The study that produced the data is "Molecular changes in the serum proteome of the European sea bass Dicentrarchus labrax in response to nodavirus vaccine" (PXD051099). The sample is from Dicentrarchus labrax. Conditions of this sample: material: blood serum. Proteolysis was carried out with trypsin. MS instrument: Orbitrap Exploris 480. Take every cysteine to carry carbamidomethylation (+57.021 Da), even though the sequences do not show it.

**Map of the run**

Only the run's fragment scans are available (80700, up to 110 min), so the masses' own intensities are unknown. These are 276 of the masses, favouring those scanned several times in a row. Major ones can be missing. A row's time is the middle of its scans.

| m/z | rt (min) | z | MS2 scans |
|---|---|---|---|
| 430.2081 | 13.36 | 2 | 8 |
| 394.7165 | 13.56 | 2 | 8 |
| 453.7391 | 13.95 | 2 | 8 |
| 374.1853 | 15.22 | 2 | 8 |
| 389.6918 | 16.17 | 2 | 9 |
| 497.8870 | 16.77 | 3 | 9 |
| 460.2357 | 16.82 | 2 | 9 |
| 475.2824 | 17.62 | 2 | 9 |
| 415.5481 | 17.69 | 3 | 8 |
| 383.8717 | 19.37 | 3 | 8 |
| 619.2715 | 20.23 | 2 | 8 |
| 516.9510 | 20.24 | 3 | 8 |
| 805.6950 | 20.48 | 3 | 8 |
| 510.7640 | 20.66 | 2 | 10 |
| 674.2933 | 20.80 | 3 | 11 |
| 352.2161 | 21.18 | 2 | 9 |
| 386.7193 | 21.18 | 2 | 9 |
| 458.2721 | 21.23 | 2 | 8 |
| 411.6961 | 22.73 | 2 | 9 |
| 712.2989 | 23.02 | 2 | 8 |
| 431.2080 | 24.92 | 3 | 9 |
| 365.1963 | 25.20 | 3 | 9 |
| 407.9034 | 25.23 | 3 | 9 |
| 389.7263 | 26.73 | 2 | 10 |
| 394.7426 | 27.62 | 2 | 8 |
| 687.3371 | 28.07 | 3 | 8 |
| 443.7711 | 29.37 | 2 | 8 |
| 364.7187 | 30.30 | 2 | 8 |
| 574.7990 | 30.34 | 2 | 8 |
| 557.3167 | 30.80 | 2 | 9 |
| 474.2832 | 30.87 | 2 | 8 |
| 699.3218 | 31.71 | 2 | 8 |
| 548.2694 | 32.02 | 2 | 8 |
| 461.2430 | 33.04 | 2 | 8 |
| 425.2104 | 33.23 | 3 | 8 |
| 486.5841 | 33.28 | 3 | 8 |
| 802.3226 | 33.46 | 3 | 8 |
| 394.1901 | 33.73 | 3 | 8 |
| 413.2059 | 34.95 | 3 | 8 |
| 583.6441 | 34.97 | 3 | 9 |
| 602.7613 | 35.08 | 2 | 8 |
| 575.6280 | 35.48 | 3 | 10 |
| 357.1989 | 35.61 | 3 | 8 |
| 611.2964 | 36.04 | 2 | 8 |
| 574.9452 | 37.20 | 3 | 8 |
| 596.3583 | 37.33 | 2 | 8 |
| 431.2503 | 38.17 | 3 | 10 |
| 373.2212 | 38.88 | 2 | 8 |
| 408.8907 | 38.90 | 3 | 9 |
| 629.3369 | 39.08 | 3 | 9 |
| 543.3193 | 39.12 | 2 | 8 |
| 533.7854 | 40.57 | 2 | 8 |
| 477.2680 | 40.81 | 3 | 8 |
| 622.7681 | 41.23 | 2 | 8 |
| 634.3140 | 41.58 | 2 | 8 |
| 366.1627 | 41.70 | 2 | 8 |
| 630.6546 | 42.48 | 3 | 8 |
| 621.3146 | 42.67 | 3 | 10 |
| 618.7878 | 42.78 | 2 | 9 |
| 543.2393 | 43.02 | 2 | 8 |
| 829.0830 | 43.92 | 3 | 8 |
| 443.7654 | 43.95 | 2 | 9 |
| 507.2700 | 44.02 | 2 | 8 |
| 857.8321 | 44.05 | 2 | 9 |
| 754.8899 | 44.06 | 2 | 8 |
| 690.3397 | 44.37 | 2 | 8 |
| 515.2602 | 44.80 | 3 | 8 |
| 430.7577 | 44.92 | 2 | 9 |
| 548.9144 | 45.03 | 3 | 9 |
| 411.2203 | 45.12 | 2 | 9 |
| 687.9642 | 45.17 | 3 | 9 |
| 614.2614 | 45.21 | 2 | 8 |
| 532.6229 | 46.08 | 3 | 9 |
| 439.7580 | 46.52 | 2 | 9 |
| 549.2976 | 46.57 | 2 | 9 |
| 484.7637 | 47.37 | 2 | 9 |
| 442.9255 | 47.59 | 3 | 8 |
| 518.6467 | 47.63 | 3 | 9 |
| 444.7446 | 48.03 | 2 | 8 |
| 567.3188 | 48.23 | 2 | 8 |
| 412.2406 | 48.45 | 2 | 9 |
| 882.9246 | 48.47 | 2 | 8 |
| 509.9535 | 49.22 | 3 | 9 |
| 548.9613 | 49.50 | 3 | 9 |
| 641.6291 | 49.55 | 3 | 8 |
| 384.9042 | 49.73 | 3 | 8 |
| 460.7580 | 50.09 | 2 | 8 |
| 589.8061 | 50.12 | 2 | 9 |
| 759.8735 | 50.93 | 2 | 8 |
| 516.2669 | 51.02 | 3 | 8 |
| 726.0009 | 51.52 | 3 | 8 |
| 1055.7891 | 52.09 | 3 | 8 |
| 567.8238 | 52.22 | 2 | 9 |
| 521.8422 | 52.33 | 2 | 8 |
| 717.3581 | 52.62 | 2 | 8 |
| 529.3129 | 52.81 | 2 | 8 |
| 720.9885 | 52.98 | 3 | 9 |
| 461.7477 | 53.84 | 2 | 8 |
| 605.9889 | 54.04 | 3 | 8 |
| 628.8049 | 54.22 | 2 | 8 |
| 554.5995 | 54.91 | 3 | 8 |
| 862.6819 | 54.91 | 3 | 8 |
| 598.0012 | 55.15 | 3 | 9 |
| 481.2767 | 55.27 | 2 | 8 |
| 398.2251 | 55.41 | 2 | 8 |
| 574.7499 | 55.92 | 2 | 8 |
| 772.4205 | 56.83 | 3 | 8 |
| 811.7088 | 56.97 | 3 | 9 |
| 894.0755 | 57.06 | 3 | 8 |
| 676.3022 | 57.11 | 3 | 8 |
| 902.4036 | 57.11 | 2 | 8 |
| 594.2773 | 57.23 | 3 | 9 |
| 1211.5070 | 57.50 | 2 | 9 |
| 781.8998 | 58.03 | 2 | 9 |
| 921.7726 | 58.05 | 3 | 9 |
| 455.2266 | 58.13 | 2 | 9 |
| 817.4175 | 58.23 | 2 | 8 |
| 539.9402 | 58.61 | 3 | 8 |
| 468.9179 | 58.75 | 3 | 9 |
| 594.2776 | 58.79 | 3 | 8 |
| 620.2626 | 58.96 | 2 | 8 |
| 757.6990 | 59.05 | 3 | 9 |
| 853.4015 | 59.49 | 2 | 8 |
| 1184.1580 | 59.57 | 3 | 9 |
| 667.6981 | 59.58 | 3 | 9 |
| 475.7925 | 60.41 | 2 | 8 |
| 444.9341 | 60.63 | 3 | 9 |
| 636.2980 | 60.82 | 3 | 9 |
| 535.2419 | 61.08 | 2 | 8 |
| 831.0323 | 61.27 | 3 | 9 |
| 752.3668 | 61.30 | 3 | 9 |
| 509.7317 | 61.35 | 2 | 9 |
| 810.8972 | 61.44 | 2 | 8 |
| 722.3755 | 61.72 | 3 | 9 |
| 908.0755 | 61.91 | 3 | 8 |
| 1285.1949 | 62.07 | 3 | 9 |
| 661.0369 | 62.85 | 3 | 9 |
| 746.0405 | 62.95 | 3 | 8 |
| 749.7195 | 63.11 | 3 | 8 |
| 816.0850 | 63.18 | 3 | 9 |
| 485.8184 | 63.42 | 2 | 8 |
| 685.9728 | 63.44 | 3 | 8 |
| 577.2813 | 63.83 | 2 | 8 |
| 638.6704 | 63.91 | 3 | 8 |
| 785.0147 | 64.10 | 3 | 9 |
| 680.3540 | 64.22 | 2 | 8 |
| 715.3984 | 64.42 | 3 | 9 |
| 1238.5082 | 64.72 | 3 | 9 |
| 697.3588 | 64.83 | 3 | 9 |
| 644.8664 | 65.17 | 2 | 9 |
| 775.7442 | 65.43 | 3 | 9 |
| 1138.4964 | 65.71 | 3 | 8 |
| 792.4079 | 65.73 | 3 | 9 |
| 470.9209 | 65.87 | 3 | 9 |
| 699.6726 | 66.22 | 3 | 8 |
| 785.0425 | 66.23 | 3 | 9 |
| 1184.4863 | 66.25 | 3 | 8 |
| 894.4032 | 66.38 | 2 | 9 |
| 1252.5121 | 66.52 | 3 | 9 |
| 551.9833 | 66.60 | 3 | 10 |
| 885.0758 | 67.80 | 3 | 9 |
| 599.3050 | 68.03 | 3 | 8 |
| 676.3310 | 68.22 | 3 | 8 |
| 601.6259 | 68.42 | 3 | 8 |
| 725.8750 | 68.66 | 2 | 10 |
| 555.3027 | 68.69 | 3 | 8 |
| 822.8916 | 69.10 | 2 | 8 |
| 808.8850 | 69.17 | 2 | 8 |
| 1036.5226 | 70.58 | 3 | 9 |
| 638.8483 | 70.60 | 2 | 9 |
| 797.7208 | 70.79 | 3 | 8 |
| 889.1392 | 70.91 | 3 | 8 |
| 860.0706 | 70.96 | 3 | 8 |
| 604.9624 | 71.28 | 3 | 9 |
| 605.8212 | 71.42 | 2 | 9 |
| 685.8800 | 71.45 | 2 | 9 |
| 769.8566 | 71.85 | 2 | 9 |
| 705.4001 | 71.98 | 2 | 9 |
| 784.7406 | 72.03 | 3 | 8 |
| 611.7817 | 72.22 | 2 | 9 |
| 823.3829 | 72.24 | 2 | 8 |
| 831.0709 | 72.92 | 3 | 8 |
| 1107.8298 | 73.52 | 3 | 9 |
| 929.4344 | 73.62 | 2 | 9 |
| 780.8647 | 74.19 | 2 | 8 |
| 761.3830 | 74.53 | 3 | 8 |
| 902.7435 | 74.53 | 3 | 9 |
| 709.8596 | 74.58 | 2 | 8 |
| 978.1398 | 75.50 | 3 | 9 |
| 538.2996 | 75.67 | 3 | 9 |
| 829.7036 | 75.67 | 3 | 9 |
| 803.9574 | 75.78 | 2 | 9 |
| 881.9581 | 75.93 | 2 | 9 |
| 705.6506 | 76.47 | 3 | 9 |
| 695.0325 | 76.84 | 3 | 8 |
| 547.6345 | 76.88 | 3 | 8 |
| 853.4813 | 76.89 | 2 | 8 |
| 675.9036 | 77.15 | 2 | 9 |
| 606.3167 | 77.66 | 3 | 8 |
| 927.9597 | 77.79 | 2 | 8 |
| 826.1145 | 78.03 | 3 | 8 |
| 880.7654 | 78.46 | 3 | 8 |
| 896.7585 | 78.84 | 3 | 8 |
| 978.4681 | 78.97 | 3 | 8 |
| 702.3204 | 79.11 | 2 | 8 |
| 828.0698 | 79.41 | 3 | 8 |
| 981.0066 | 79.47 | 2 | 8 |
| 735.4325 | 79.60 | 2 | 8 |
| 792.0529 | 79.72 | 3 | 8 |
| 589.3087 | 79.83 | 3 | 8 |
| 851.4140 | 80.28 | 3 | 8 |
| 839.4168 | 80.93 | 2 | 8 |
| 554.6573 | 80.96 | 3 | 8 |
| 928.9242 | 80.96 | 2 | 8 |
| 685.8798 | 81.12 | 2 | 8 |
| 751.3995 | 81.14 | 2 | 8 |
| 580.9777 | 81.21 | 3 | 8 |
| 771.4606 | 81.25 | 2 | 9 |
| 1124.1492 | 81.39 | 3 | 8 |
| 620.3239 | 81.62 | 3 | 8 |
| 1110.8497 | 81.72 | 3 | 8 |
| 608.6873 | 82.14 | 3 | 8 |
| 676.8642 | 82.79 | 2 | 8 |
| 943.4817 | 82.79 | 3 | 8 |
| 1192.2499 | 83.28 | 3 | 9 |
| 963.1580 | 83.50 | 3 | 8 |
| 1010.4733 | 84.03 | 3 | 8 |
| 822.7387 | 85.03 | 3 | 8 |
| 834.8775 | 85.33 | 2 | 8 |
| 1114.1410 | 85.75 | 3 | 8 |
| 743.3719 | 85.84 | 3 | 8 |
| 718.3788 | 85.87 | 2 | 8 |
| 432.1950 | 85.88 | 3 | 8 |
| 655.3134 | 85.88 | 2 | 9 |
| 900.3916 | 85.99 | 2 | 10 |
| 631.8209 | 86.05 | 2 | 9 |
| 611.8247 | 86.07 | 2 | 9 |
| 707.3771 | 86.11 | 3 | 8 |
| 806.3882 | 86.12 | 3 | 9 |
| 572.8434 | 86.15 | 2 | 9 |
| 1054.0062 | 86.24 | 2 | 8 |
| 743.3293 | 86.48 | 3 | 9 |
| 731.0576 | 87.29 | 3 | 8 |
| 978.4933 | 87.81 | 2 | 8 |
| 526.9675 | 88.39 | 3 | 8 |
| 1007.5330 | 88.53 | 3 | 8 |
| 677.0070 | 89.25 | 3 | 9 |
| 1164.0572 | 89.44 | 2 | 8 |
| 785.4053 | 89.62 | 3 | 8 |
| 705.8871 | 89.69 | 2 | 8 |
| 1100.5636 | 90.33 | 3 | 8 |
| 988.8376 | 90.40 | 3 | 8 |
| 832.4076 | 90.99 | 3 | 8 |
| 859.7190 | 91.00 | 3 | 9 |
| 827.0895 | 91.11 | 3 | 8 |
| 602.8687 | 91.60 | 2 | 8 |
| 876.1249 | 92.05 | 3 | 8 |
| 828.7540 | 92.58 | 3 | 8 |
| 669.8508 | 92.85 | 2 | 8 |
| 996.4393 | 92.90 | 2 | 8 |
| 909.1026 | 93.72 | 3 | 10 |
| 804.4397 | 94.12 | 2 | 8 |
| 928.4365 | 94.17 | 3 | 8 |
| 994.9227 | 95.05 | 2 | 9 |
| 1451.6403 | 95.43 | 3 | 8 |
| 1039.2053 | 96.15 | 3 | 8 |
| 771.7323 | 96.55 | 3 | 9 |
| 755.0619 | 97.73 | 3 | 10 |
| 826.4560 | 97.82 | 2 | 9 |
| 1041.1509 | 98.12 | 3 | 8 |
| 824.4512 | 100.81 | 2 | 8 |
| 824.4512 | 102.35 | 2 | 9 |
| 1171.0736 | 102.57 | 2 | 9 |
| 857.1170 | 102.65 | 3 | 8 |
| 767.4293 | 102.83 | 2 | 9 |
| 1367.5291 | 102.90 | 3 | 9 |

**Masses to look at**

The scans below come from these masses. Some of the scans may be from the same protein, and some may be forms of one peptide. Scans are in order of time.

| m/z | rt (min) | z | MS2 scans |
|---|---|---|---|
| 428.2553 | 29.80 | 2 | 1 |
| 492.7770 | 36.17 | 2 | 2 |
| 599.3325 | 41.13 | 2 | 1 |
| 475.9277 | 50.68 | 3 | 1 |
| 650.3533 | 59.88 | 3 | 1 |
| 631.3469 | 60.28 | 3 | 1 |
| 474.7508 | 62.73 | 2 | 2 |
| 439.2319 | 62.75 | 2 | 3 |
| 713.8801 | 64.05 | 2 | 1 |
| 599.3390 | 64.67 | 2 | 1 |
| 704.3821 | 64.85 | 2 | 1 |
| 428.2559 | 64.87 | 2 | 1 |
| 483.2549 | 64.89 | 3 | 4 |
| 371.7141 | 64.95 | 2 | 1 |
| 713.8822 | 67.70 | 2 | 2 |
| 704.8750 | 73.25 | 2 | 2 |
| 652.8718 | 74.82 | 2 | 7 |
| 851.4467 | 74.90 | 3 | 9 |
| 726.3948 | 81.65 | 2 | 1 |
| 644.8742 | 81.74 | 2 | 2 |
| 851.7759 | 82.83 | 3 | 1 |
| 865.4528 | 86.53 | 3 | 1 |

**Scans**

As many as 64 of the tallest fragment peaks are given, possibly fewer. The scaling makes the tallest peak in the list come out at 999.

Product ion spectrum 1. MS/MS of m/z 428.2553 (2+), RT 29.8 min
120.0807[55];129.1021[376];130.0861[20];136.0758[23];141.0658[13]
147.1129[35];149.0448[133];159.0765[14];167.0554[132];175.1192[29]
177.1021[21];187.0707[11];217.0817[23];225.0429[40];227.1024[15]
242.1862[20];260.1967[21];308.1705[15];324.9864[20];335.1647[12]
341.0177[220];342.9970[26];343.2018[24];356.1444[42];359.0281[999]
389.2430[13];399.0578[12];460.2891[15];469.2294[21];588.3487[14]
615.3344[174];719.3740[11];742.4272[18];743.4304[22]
Ranking: {"IGPQALTR": 0.90}
Protein: Ba1 globin, like (hbba1, A0A8C4DPK7)
Ion assignments: 175.12: y1; 389.24: y3; 460.29: y4; 588.35: y5; 343.20: y6(2+); 742.43: y7

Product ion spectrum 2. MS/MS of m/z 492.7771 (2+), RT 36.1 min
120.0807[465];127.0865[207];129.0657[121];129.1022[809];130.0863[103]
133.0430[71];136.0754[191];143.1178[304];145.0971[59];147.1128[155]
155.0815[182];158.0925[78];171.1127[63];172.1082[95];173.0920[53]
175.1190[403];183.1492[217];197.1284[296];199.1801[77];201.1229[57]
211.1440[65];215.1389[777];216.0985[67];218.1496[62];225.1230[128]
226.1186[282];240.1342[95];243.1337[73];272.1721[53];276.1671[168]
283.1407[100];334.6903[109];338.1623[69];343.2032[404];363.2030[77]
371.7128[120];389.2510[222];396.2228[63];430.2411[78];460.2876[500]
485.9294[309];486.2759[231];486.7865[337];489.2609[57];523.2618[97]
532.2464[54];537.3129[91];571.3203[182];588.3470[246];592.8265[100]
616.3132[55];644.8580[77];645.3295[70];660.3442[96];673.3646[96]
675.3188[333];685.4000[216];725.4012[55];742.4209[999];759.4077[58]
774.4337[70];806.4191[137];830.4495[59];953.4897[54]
Compared with scan 1, the neutral mass is about 129.04 Da heavier. Recurring here: scan 1's y1, y3, y4, y5, y6(2+) and y7.
Ranking: {"EIGPQALTR": 0.99}
Protein: Ba1 globin, like (hbba1, A0A8C4DPK7)
Ion assignments: 175.12: y1; 276.17: y2; 389.25: y3; 460.29: y4; 588.35: y5; 685.40: y6; 343.20: y6(2+); 742.42: y7; 371.71: y7(2+); 243.13: b2; 158.09: y1-NH3; 571.32: y5-NH3; 334.69: y6-NH3(2+); 725.40: y7-NH3; 363.20: y7-NH3(2+); 225.12: b2-H2O; 215.14: a2; 127.09: int(GP-CO); 143.12: int(IG-CO); 155.08: int(GP); 171.11: int(IG); 226.12: int(PQ); 283.14: int(GPQ); 396.22: int(IGPQ)

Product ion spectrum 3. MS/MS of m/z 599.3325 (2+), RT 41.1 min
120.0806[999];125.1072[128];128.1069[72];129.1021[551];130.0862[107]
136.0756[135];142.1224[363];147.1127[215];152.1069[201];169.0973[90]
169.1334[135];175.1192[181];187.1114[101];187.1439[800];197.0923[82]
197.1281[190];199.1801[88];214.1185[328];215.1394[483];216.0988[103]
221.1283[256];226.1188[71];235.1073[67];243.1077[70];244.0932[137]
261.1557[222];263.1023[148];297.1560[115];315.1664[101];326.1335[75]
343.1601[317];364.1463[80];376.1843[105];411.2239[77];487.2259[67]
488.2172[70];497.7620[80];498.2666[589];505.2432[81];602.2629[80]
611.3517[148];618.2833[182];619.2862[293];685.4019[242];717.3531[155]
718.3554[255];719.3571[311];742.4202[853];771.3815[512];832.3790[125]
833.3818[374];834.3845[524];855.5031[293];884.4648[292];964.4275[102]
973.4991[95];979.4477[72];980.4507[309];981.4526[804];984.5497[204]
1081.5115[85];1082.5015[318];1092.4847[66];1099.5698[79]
Compared with scan 2, this peptide measures about 213.11 Da heavier. Shared peaks include scan 2's y1, y6 and y7.
Ranking: {"VNEIGPQALTR": 0.99}
Protein: Ba1 globin, like (hbba1, A0A8C4DPK7)
Ion assignments: 175.12: y1; 685.40: y6; 742.42: y7; 855.50: y8; 984.55: y9; 214.12: b2; 343.16: b3; 197.09: b2-NH3; 326.13: b3-NH3; 315.17: a3

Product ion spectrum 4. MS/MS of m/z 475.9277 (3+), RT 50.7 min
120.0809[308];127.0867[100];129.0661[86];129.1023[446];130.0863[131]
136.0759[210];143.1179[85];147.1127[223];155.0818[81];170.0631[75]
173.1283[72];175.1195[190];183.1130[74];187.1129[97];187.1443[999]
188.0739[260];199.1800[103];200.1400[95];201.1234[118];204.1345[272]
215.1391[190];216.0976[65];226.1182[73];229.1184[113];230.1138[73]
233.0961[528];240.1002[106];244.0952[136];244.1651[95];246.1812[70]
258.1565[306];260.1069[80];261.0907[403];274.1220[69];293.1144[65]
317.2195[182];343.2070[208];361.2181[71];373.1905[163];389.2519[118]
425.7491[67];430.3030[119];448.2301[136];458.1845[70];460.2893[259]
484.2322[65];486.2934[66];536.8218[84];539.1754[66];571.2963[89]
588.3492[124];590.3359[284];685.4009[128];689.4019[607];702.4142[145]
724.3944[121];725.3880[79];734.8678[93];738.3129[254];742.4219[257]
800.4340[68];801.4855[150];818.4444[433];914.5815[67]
Relative to scan 3, the neutral mass is about 228.11 Da heavier. The peaks in common include scan 3's y1, y6 and y7.
Ranking: {"IDVNEIGPQALTR": 0.99}
Protein: Ba1 globin, like (hbba1, A0A8C4DPK7)
Ion assignments: 175.12: y1; 389.25: y3; 460.29: y4; 588.35: y5; 685.40: y6; 343.21: y6(2+); 742.42: y7; 229.12: b2; 258.16: y2-H2O; 201.12: a2
Apparently also in the isolation window: MEVCLLGK (2+, m/z 475.25): 147.11: y1; 204.13: y2; 261.09: b2; 317.22: y3; 430.30: y4; 590.34: y5; 689.40: y6; 818.44: y7

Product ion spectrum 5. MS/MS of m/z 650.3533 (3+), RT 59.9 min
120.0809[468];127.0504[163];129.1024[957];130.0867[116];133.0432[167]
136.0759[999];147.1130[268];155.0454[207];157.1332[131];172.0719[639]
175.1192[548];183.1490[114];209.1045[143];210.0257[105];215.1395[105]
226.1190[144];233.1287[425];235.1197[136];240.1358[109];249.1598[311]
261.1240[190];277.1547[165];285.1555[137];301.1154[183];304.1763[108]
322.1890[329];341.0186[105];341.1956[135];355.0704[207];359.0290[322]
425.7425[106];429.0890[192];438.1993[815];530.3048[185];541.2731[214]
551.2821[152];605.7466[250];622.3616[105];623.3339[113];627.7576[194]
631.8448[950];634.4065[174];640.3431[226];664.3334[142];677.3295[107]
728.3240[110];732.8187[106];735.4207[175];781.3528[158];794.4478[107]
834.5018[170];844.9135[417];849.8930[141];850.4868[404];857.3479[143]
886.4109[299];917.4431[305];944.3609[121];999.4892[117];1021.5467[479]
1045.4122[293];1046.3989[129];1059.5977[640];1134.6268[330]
Ranking: {"GNLSTSAAILGNPLVAEHGK": 0.90}
Protein: Ba1 globin, like (hbba1, A0A8C4DPK7)
Ion assignments: 147.11: y1; 341.20: y3; 541.27: y5; 640.34: y6; 850.49: y8; 425.74: y8(2+); 1021.55: y10; 1134.63: y11; 172.07: b2; 285.16: b3; 129.10: y1-H2O; 130.09: y1-NH3; 735.42: y7-H2O; 155.05: b2-NH3

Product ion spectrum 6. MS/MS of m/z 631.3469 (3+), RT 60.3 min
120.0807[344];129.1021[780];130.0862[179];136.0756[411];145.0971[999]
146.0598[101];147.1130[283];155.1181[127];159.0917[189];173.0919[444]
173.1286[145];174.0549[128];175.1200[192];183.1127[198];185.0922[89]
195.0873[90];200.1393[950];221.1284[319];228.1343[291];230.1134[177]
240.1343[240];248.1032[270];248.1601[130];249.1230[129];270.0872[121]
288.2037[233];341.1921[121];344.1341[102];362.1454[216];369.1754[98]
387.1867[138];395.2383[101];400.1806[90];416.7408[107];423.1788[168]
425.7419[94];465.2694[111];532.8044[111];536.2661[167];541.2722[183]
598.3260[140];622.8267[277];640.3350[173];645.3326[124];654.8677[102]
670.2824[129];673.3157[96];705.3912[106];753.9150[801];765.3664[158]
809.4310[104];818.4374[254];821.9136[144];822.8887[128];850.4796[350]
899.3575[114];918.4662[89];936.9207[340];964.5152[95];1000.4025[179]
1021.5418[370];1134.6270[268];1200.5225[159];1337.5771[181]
Against scan 5, this peptide measures about 57.02 Da lighter. The peaks in common include that scan's y1, y3, y5, y6, y8, y8(2+), y10 and y11. Shifted by that mass: that scan's b3 to 228.13 (b2 here).
Ranking: {"NLSTSAAILGNPLVAEHGK": 0.99}
Protein: Ba1 globin, like (hbba1, A0A8C4DPK7)
Ion assignments: 147.11: y1; 341.19: y3; 541.27: y5; 640.34: y6; 850.48: y8; 425.74: y8(2+); 964.52: y9; 1021.54: y10; 1134.63: y11; 228.13: b2; 129.10: y1-H2O; 130.09: y1-NH3; 416.74: y8-H2O(2+); 200.14: a2; 230.11: int(SAA)

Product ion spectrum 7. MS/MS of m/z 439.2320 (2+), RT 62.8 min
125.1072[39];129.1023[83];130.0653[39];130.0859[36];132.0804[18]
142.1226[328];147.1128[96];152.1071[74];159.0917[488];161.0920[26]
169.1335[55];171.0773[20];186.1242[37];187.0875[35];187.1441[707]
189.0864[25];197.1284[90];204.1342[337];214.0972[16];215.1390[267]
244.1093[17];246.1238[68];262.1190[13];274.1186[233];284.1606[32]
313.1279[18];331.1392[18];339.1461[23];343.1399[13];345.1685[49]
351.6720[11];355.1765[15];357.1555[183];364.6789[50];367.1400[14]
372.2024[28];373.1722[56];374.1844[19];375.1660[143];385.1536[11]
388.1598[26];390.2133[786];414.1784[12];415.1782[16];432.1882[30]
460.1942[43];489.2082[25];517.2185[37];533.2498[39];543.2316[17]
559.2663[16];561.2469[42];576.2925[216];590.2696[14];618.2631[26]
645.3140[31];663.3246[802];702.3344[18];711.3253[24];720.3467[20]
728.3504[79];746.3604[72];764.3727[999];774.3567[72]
Ranking: {"ITSWWGK": 0.99}
Protein: Ba1 globin, like (hbba1, A0A8C4DPK7)
Ion assignments: 147.11: y1; 204.13: y2; 390.21: y3; 576.29: y4; 663.32: y5; 764.37: y6; 215.14: b2; 129.10: y1-H2O; 130.09: y1-NH3; 186.12: y2-H2O; 372.20: y3-H2O; 559.27: y4-NH3; 645.31: y5-H2O; 746.36: y6-H2O; 197.13: b2-H2O; 284.16: b3-H2O; 187.14: a2; 161.09: int(TS-CO); 171.08: int(TS-H2O); 189.09: int(TS); 244.11: int(WG); 246.12: int(SW-CO); 274.12: int(SW); 357.16: int(TSW-H2O); 375.17: int(TSW); 460.19: int(SWW); 517.22: int(SWWG); 561.25: int(TSWW); 159.09: Imm-W

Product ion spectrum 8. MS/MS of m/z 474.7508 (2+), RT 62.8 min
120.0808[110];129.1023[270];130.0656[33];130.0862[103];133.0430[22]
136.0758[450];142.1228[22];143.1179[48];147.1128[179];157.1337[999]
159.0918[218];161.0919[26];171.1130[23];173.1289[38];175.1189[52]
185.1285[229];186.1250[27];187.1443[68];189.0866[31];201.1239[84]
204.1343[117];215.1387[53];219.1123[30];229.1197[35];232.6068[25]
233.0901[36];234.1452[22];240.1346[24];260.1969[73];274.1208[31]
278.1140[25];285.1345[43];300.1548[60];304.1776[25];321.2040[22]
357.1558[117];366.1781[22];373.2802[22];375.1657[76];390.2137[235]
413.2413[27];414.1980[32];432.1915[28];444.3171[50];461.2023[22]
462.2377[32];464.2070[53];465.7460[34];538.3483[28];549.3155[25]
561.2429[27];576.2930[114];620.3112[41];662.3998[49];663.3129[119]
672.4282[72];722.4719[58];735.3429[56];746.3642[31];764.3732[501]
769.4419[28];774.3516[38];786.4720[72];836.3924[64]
Relative to scan 7, this peptide measures about 71.04 Da heavier. Recurring here: scan 7's y1, y2, y3, y4 and y6.
Ranking: {"AITSWWGK": 0.99}
Protein: Ba1 globin, like (hbba1, A0A8C4DPK7)
Ion assignments: 147.11: y1; 204.13: y2; 390.21: y3; 576.29: y4; 764.37: y6; 185.13: b2; 129.10: y1-H2O; 130.09: y1-NH3; 186.13: y2-H2O; 746.36: y6-H2O; 157.13: a2; 465.75: parent-H2O(2+); 161.09: int(TS-CO); 187.14: int(IT-CO); 189.09: int(TS); 215.14: int(IT); 274.12: int(SW); 357.16: int(TSW-H2O); 375.17: int(TSW); 561.24: int(TSWW); 159.09: Imm-W

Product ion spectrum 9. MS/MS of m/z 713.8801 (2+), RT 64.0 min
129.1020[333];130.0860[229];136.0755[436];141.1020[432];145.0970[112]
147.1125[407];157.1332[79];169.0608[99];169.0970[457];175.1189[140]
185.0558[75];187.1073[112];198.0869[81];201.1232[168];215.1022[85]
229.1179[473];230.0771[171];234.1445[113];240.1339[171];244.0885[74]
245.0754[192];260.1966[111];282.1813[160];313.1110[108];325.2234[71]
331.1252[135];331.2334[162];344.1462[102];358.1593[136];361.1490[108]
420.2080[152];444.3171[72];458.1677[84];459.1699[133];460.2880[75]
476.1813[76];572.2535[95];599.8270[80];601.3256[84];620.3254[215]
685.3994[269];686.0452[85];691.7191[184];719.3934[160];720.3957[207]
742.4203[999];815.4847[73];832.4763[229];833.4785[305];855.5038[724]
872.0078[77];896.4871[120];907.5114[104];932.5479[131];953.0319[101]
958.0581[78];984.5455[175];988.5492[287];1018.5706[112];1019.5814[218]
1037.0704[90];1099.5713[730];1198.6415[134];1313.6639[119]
Against scan 4, this peptide measures about 0.98 Da heavier. Recurring here: that scan's b2, y1, y4, y6 and y7.
Ranking: {"IDVN[Deamidated]EIGPQALTR": 0.99}
Protein: Ba1 globin, like (hbba1, A0A8C4DPK7)
Ion assignments: 175.12: y1; 460.29: y4; 685.40: y6; 742.42: y7; 855.50: y8; 984.55: y9; 1099.57: y10; 1198.64: y11; 599.83: y11(2+); 1313.66: y12; 229.12: b2; 572.25: b5; 201.12: a2; 344.15: int(VN[Deamidated]E); 358.16: int(N[Deamidated]EI); 459.17: int(DVN[Deamidated]E)

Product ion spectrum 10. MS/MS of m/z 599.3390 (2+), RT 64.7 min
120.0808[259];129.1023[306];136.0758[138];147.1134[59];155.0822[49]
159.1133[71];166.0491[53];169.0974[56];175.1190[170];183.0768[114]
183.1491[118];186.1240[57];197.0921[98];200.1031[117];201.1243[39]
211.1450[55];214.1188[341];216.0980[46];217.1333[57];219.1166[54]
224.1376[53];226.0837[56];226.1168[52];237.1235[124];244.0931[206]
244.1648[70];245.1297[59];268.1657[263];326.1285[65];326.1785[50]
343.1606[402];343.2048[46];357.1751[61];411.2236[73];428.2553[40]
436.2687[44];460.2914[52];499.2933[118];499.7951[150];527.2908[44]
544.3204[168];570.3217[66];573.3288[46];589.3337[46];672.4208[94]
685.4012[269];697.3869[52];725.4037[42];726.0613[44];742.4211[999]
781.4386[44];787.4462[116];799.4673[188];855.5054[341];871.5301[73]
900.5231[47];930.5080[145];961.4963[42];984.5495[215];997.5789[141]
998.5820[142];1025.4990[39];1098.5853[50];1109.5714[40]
The same precursor as scan 3, but 24 min later. Recurring here: scan 3's b2, b3, y1, y6, y7, y8 and y9.
Ranking: {"VNEIGPQALTR": 0.90}
Protein: Ba1 globin, like (hbba1, A0A8C4DPK7)
Ion assignments: 175.12: y1; 460.29: y4; 685.40: y6; 343.20: y6(2+); 742.42: y7; 855.51: y8; 428.26: y8(2+); 984.55: y9; 1098.59: y10; 214.12: b2; 343.16: b3; 725.40: y7-NH3; 197.09: b2-NH3; 186.12: a2; 155.08: int(GP); 200.10: int(QA); 216.10: int(NE-CO); 226.08: int(NE-H2O); 226.12: int(PQ); 244.09: int(NE); 268.17: int(IGP); 357.18: int(NEI)

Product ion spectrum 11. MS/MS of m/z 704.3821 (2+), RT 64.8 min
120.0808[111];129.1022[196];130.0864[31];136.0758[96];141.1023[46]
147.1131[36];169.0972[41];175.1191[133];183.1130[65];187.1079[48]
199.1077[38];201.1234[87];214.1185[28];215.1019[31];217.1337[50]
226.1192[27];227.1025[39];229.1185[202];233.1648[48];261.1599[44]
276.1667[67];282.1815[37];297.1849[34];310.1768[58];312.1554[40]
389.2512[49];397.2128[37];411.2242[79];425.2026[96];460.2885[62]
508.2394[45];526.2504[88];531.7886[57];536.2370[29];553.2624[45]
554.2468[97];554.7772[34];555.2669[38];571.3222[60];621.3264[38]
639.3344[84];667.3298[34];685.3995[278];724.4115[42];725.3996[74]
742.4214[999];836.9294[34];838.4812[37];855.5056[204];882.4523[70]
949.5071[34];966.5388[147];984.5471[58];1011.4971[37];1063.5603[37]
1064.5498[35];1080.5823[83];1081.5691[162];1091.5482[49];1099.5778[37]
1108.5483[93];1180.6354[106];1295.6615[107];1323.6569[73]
Compared with scan 4, the neutral mass is about 18.01 Da lighter. The peaks in common include that scan's b2, y1, y3, y4, y6 and y7.
Ranking: {"IDVNE[Dehydrated]IGPQALTR": 0.90}
Protein: Ba1 globin, like (hbba1, A0A8C4DPK7)
Ion assignments: 175.12: y1; 276.17: y2; 389.25: y3; 460.29: y4; 685.40: y6; 742.42: y7; 855.51: y8; 966.54: y9; 1080.58: y10; 229.12: b2; 553.26: b5; 571.32: y5-NH3; 724.41: y7-H2O; 725.40: y7-NH3; 838.48: y8-NH3; 949.51: y9-NH3; 1063.56: y10-NH3; 531.79: y10-H2O(2+); 639.33: y12-NH3(2+); 310.18: b3-H2O; 425.20: b4-NH3; 536.24: b5-NH3; 201.12: a2; 187.11: int(DV-CO); 214.12: int(VN); 215.10: int(DV); 226.12: int(PQ)

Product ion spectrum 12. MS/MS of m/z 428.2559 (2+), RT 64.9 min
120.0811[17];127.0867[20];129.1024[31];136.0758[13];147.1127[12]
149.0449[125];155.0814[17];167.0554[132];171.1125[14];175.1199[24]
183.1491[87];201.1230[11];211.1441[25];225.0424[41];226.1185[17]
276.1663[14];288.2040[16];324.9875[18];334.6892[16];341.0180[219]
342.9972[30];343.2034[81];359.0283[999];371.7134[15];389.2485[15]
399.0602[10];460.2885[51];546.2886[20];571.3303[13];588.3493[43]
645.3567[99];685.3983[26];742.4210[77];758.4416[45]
Same precursor as scan 1, but 35 min later. The peaks in common include scan 1's y1, y3, y4, y5, y6(2+) and y7.
Ranking: {"IGPQALTR": 0.99}
Protein: Ba1 globin, like (hbba1, A0A8C4DPK7)
Ion assignments: 175.12: y1; 276.17: y2; 389.25: y3; 460.29: y4; 588.35: y5; 685.40: y6; 343.20: y6(2+); 742.42: y7; 371.71: y7(2+); 171.11: b2; 334.69: y6-NH3(2+)

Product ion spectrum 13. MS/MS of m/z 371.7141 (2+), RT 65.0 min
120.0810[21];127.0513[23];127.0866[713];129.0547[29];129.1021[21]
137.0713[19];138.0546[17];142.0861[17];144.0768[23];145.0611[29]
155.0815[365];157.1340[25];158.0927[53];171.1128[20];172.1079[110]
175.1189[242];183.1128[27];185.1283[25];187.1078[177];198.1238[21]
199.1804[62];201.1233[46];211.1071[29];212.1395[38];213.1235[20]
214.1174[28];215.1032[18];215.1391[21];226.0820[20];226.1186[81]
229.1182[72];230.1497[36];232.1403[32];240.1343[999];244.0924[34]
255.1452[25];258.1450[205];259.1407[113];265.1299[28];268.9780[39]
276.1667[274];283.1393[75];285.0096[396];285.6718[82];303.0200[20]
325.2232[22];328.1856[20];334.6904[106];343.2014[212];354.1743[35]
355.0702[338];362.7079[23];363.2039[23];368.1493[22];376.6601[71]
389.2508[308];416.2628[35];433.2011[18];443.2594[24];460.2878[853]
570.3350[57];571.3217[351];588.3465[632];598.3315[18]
Compared with scan 1, the neutral mass is about 113.08 Da lighter. The peaks in common include that scan's y1, y3, y4, y5 and y6(2+).
Ranking: {"GPQALTR": 0.99}
Protein: Ba1 globin, like (hbba1, A0A8C4DPK7)
Ion assignments: 175.12: y1; 276.17: y2; 389.25: y3; 460.29: y4; 588.35: y5; 343.20: y6(2+); 155.08: b2; 283.14: b3; 354.17: b4; 158.09: y1-NH3; 259.14: y2-NH3; 443.26: y4-NH3; 570.34: y5-H2O; 571.32: y5-NH3; 285.67: y5-H2O(2+); 334.69: y6-NH3(2+); 137.07: b2-H2O; 265.13: b3-H2O; 127.09: a2; 255.15: a3; 362.71: parent-H2O(2+); 363.20: parent-NH3(2+); 157.13: int(AL-CO); 185.13: int(AL); 198.12: int(PQ-CO); 215.14: int(LT); 226.12: int(PQ)

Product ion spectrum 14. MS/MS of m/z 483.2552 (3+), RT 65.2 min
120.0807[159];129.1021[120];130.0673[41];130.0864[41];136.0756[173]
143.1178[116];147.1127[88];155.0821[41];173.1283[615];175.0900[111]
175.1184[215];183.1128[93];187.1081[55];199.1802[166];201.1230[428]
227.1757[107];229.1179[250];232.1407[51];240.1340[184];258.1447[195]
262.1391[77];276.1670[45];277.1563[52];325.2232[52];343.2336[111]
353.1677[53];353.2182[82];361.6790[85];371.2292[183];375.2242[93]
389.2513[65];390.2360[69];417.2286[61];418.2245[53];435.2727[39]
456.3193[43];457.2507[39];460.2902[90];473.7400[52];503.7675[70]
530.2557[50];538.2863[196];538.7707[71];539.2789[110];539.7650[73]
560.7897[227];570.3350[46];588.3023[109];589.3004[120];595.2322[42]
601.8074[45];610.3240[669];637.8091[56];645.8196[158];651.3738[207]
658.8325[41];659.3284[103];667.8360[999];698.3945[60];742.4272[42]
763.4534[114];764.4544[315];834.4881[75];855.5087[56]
Relative to scan 4, this peptide measures about 21.98 Da heavier. The peaks in common include that scan's b2, y1, y3, y4 and y7.
Ranking: {"IDVNEIGPQALTR plus a sodium ion in place of a proton (+21.982 Da), site not determined": 0.90}
Protein: Ba1 globin, like (hbba1, A0A8C4DPK7)
Ion assignments: 175.12: y1; 276.17: y2; 389.25: y3; 460.29: y4; 742.43: y7; 855.51: y8; 503.77: y9(2+); 560.79: y10(2+); 610.32: y11(2+); 667.84: y12(2+); 229.12: b2; 570.34: y5-H2O; 601.81: y11-NH3(2+); 658.83: y12-H2O(2+); 659.33: y12-NH3(2+); 201.12: a2

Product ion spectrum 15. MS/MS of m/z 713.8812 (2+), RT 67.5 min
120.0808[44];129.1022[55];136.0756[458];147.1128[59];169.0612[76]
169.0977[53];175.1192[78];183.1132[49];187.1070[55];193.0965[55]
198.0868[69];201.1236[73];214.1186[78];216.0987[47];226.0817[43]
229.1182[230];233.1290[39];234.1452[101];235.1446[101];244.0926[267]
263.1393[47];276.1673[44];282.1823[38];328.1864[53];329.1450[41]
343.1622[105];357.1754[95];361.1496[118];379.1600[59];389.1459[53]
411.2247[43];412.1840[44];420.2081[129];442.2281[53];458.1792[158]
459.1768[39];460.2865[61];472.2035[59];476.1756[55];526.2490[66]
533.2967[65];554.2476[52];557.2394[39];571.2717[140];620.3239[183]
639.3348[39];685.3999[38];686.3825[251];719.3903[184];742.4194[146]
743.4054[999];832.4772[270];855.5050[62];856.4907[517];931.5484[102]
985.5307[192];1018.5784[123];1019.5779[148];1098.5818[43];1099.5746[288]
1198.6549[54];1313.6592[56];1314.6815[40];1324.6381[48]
Same precursor as scan 9, but 4 min later. A modification may sit on another residue here, which would move the fragments between the two sites. The peaks in common include scan 9's b2, y1, y4, y10, y11 and y12.
Ranking: {"IDVNEIGPQ[Deamidated]ALTR": 0.98}
Protein: Ba1 globin, like (hbba1, A0A8C4DPK7)
Ion assignments: 175.12: y1; 276.17: y2; 460.29: y4; 686.38: y6; 743.41: y7; 856.49: y8; 985.53: y9; 1099.57: y10; 1198.65: y11; 1313.66: y12; 229.12: b2; 328.19: b3; 442.23: b4; 571.27: b5; 554.25: b5-NH3; 201.12: a2; 214.12: int(VN); 216.10: int(NE-CO); 226.08: int(NE-H2O); 244.09: int(NE); 329.15: int(DVN); 343.16: int(VNE); 357.18: int(NEI); 411.22: int(PQ[Deamidated]AL)

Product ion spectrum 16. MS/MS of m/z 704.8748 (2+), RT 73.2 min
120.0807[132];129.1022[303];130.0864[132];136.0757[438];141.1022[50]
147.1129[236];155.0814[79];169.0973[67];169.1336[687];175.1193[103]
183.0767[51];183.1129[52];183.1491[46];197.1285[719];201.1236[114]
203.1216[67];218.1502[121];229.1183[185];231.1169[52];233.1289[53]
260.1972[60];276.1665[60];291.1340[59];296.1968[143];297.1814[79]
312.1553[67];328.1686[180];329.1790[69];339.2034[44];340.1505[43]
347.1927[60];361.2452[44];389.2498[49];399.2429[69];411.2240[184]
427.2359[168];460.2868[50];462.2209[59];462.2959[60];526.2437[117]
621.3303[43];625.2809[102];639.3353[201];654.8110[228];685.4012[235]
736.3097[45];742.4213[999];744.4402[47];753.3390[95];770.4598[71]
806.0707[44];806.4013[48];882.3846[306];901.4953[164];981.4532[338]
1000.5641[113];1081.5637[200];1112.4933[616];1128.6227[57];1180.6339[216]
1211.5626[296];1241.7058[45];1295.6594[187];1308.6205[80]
Relative to scan 4, the neutral mass is about 17.03 Da lighter. Recurring here: scan 4's b2, y1, y3, y4, y6 and y7.
Ranking: {"IDVN[Ammonia-loss]EIGPQALTR": 0.70}
Protein: Ba1 globin, like (hbba1, A0A8C4DPK7), if the peptide is right
Ion assignments: 175.12: y1; 276.17: y2; 389.25: y3; 460.29: y4; 685.40: y6; 742.42: y7; 1081.56: y10; 1180.63: y11; 1295.66: y12; 229.12: b2; 201.12: a2; 340.15: int(N[Ammonia-loss]EI)

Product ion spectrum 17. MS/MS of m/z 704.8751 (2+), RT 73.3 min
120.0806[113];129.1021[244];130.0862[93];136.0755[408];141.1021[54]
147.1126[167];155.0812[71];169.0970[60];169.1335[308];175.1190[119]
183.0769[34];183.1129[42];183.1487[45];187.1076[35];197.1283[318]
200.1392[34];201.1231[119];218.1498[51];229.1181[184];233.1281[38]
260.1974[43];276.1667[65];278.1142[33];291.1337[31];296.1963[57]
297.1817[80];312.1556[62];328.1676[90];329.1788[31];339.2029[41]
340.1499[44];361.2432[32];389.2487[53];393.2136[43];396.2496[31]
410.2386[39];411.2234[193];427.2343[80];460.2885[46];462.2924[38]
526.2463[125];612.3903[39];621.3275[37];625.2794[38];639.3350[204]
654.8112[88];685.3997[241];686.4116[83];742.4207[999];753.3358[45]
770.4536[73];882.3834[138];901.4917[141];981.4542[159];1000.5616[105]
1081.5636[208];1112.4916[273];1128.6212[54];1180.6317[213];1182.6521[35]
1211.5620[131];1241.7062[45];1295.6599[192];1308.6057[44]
Against scan 4, this peptide measures about 17.03 Da lighter. Recurring here: that scan's b2, y1, y3, y4, y6 and y7.
Ranking: {"IDVN[Ammonia-loss]EIGPQALTR": 0.70}
Protein: Ba1 globin, like (hbba1, A0A8C4DPK7), if the peptide is right
Ion assignments: 175.12: y1; 276.17: y2; 389.25: y3; 460.29: y4; 685.40: y6; 742.42: y7; 1081.56: y10; 1180.63: y11; 1295.66: y12; 229.12: b2; 201.12: a2; 340.15: int(N[Ammonia-loss]EI); 410.24: int(PQAL)

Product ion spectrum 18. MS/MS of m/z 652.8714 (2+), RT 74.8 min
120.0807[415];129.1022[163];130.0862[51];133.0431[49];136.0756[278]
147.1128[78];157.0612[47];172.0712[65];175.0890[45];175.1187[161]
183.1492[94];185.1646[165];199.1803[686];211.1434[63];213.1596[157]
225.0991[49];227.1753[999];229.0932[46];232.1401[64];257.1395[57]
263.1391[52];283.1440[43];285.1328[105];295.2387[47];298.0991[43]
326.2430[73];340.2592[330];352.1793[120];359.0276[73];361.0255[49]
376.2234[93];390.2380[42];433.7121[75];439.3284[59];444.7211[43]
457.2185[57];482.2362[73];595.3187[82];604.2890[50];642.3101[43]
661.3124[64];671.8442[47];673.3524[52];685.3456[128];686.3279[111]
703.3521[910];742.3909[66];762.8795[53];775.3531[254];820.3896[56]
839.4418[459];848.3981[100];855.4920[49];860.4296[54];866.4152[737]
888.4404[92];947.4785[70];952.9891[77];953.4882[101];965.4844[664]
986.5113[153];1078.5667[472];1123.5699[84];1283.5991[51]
Ranking: {"LLIVYPW[Oxidation]TQR": 0.65, "LLIVYP[Oxidation]WTQR": 0.05}
Positional isomers that this scan does not fully resolve.
Protein: Ba1 globin, like (hbba1, A0A8C4DPK7), if the peptide is right
Ion assignments (best match): 175.12: y1; 703.35: y5; 352.18: y5(2+); 866.42: y6; 433.71: y6(2+); 965.48: y7; 1078.57: y8; 227.18: b2; 340.26: b3; 439.33: b4; 685.35: y5-H2O; 686.33: y5-NH3; 848.40: y6-H2O; 947.48: y7-H2O; 199.18: a2; 185.16: int(IV-CO); 213.16: int(IV); 263.14: int(VY); 326.24: int(LIV); 376.22: int(IVY); 136.08: Imm-Y

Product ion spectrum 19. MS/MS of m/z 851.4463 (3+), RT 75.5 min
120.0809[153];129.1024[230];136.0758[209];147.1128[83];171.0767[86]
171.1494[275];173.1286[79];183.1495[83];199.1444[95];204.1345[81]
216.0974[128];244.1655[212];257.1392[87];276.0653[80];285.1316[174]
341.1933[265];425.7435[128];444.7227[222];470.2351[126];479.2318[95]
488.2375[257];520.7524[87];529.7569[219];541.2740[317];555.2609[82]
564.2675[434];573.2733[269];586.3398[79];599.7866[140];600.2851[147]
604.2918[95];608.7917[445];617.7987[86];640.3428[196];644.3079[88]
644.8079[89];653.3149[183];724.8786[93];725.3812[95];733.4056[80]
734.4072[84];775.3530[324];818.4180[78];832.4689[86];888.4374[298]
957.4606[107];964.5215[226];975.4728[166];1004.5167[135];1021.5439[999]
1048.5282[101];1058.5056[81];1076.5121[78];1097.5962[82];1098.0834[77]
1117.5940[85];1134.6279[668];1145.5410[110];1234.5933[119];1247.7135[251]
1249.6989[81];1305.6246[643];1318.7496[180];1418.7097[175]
Compared with scan 5, the neutral mass is about 603.28 Da heavier. Shared peaks include that scan's y1, y3, y5, y6, y8(2+), y10 and y11. Shifted by that mass: that scan's b2 to 775.35 (b7 here), b3 to 888.44 (b8 here).
Ranking: {"HFATFGNLSTSAAILGNPLVAEHGK": 0.99}
Protein: Ba1 globin, like (hbba1, A0A8C4DPK7)
Ion assignments: 147.11: y1; 204.13: y2; 341.19: y3; 470.24: y4; 541.27: y5; 640.34: y6; 425.74: y8(2+); 964.52: y9; 1021.54: y10; 1134.63: y11; 1247.71: y12; 1318.75: y13; 285.13: b2; 604.29: b5; 775.35: b7; 888.44: b8; 444.72: b8(2+); 975.47: b9; 488.24: b9(2+); 1076.51: b10; 1234.59: b12; 617.80: b12(2+); 1305.62: b13; 653.31: b13(2+); 1418.71: b14; 129.10: y1-H2O; 832.47: y8-H2O; 1004.52: y10-NH3; 1117.59: y11-NH3; 957.46: b9-H2O; 479.23: b9-H2O(2+); 1058.51: b10-H2O; 529.76: b10-H2O(2+); 1145.54: b11-H2O; 573.27: b11-H2O(2+); 608.79: b12-H2O(2+); 644.31: b13-H2O(2+); 644.81: b13-NH3(2+); 257.14: a2; 1048.53: a10; 120.08: Imm-F

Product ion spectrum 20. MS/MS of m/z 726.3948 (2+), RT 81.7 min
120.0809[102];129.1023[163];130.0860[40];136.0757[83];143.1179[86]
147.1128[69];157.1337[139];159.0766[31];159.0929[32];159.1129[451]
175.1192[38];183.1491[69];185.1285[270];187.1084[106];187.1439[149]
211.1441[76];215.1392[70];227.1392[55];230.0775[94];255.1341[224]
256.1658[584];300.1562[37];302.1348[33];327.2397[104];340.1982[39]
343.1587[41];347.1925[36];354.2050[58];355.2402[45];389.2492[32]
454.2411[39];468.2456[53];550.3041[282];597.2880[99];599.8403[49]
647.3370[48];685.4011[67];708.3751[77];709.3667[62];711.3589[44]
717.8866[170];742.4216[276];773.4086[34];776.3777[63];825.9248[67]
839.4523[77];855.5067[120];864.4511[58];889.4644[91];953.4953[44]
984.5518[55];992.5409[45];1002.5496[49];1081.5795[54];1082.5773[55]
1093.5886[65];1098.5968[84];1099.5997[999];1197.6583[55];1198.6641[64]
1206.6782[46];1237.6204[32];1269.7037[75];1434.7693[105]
Against scan 4, this peptide measures about 26.01 Da heavier. Shared peaks include scan 4's y1, y3, y6 and y7. Moved by the same mass: that scan's b2 to 255.13.
Ranking: {"[Delta:H(2)C(2)]-IDVNEIGPQALTR": 0.85}
Protein: Ba1 globin, like (hbba1, A0A8C4DPK7)
Ion assignments: 175.12: y1; 389.25: y3; 685.40: y6; 742.42: y7; 855.51: y8; 984.55: y9; 1098.60: y10; 1197.66: y11; 255.13: b2; 354.21: b3; 468.25: b4; 597.29: b5; 864.45: b8; 227.14: a2; 717.89: parent-NH3(2+); 300.16: int(EIG); 343.16: int(VNE); 1198.66: y11 13C

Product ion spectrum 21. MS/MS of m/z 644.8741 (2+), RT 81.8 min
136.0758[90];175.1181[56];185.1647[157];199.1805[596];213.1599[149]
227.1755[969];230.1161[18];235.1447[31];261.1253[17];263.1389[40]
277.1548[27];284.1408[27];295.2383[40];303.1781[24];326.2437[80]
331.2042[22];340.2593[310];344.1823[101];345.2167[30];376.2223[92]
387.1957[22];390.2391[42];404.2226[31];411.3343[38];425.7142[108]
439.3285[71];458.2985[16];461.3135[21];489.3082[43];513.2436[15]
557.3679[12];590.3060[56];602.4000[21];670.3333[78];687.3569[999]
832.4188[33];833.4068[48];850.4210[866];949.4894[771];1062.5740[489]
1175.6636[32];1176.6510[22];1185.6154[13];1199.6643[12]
Ranking: {"LLIVYPWTQR": 0.99}
Protein: Ba1 globin, like (hbba1, A0A8C4DPK7)
Ion assignments: 175.12: y1; 303.18: y2; 404.22: y3; 590.31: y4; 687.36: y5; 344.18: y5(2+); 850.42: y6; 425.71: y6(2+); 949.49: y7; 1062.57: y8; 1175.66: y9; 227.18: b2; 340.26: b3; 439.33: b4; 387.20: y3-NH3; 670.33: y5-NH3; 199.18: a2; 411.33: a4; 185.16: int(IV-CO); 213.16: int(IV); 235.14: int(VY-CO); 261.13: int(YP); 263.14: int(VY); 284.14: int(PW); 326.24: int(LIV); 376.22: int(IVY); 489.31: int(LIVY); 513.24: int(PWTQ); 136.08: Imm-Y

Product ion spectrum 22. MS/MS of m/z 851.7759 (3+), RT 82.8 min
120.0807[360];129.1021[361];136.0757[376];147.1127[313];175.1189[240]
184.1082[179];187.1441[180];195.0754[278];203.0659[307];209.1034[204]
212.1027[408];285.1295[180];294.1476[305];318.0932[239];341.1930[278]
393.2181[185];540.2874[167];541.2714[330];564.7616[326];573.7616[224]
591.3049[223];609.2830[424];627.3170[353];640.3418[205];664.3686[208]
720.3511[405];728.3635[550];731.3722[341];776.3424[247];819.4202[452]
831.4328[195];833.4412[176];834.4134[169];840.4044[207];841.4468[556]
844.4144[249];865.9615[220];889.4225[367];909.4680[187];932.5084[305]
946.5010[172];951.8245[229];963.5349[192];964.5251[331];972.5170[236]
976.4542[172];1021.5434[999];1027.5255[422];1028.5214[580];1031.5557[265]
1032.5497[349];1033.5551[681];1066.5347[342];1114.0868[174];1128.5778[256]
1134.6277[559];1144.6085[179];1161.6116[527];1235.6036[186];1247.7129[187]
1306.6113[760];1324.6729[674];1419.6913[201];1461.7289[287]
Against scan 19, the neutral mass is about 0.99 Da heavier. The peaks in common include that scan's y1, y3, y5, y6, y9, y10, y11 and y12. Shifted by that mass: that scan's b7 to 776.34, b8 to 889.42, b9 to 976.45, b13 to 1306.61, b14 to 1419.69.
Ranking: {"HFATFGN[Deamidated]LSTSAAILGNPLVAEHGK": 0.85}
Protein: Ba1 globin, like (hbba1, A0A8C4DPK7)
Ion assignments: 147.11: y1; 341.19: y3; 541.27: y5; 640.34: y6; 964.53: y9; 1021.54: y10; 1134.63: y11; 1247.71: y12; 776.34: b7; 889.42: b8; 976.45: b9; 1306.61: b13; 1419.69: b14; 129.10: y1-H2O; 573.76: b11-H2O(2+); 609.28: b12-H2O(2+); 120.08: Imm-F

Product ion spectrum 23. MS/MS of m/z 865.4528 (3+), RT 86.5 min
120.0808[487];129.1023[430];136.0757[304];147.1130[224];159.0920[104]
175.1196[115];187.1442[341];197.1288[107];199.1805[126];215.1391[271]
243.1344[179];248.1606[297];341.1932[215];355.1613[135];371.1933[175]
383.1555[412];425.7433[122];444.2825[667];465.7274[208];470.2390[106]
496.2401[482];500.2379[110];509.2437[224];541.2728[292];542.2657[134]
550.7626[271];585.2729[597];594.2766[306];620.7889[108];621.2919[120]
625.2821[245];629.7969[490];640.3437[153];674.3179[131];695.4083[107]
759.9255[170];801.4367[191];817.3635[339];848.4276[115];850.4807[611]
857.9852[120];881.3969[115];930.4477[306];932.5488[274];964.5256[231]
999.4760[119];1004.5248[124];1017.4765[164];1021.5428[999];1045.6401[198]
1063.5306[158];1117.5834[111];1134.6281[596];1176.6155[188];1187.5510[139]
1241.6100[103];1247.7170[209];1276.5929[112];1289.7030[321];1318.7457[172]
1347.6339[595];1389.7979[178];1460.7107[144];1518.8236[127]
Ranking: no reliable match

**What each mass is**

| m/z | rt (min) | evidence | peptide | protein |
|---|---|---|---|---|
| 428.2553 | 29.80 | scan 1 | IGPQALTR | hbba1 |
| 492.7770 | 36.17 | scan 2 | EIGPQALTR | hbba1 |
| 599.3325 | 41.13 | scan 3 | VNEIGPQALTR | hbba1 |
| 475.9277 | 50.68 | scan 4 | IDVNEIGPQALTR | hbba1 |
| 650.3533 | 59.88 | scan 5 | GNLSTSAAILGNPLVAEHGK | hbba1 |
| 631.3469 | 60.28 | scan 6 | NLSTSAAILGNPLVAEHGK | hbba1 |
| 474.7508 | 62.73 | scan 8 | AITSWWGK | hbba1 |
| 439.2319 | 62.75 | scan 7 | ITSWWGK | hbba1 |
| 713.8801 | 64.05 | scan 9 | IDVN[Deamidated]EIGPQALTR | hbba1 |
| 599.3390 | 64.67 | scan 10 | VNEIGPQALTR | hbba1 |
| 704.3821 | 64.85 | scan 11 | IDVNE[Dehydrated]IGPQALTR | hbba1 |
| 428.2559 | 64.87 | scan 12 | IGPQALTR | hbba1 |
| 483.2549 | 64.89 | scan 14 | IDVNEIGPQALTR, carrying a sodium ion in place of a proton (+21.982 Da) at an undetermined site | hbba1 |
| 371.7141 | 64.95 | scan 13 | GPQALTR | hbba1 |
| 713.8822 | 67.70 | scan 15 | IDVNEIGPQ[Deamidated]ALTR | hbba1 |
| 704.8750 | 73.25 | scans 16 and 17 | IDVN[Ammonia-loss]EIGPQALTR (uncertain) | hbba1, if the peptide is right |
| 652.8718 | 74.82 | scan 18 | LLIVYPW[Oxidation]TQR (uncertain) | hbba1, if the peptide is right |
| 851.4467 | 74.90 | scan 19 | HFATFGNLSTSAAILGNPLVAEHGK | hbba1 |
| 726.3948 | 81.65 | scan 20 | [Delta:H(2)C(2)]-IDVNEIGPQALTR | hbba1 |
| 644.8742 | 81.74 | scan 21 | LLIVYPWTQR | hbba1 |
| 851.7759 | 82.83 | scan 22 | HFATFGN[Deamidated]LSTSAAILGNPLVAEHGK | hbba1 |
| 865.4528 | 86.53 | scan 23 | unassigned | - |

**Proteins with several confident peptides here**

- Scans 1, 2, 3, 4, 5, 6, 7, 8, 9, 10, 11, 12, 13, 14, 15, 19, 20, 21 and 22: 11 peptides of Ba1 globin, like (hbba1, A0A8C4DPK7). These scans cover residues 11-66 of its 175 residues. Scans 16, 17 and 18 may belong here too.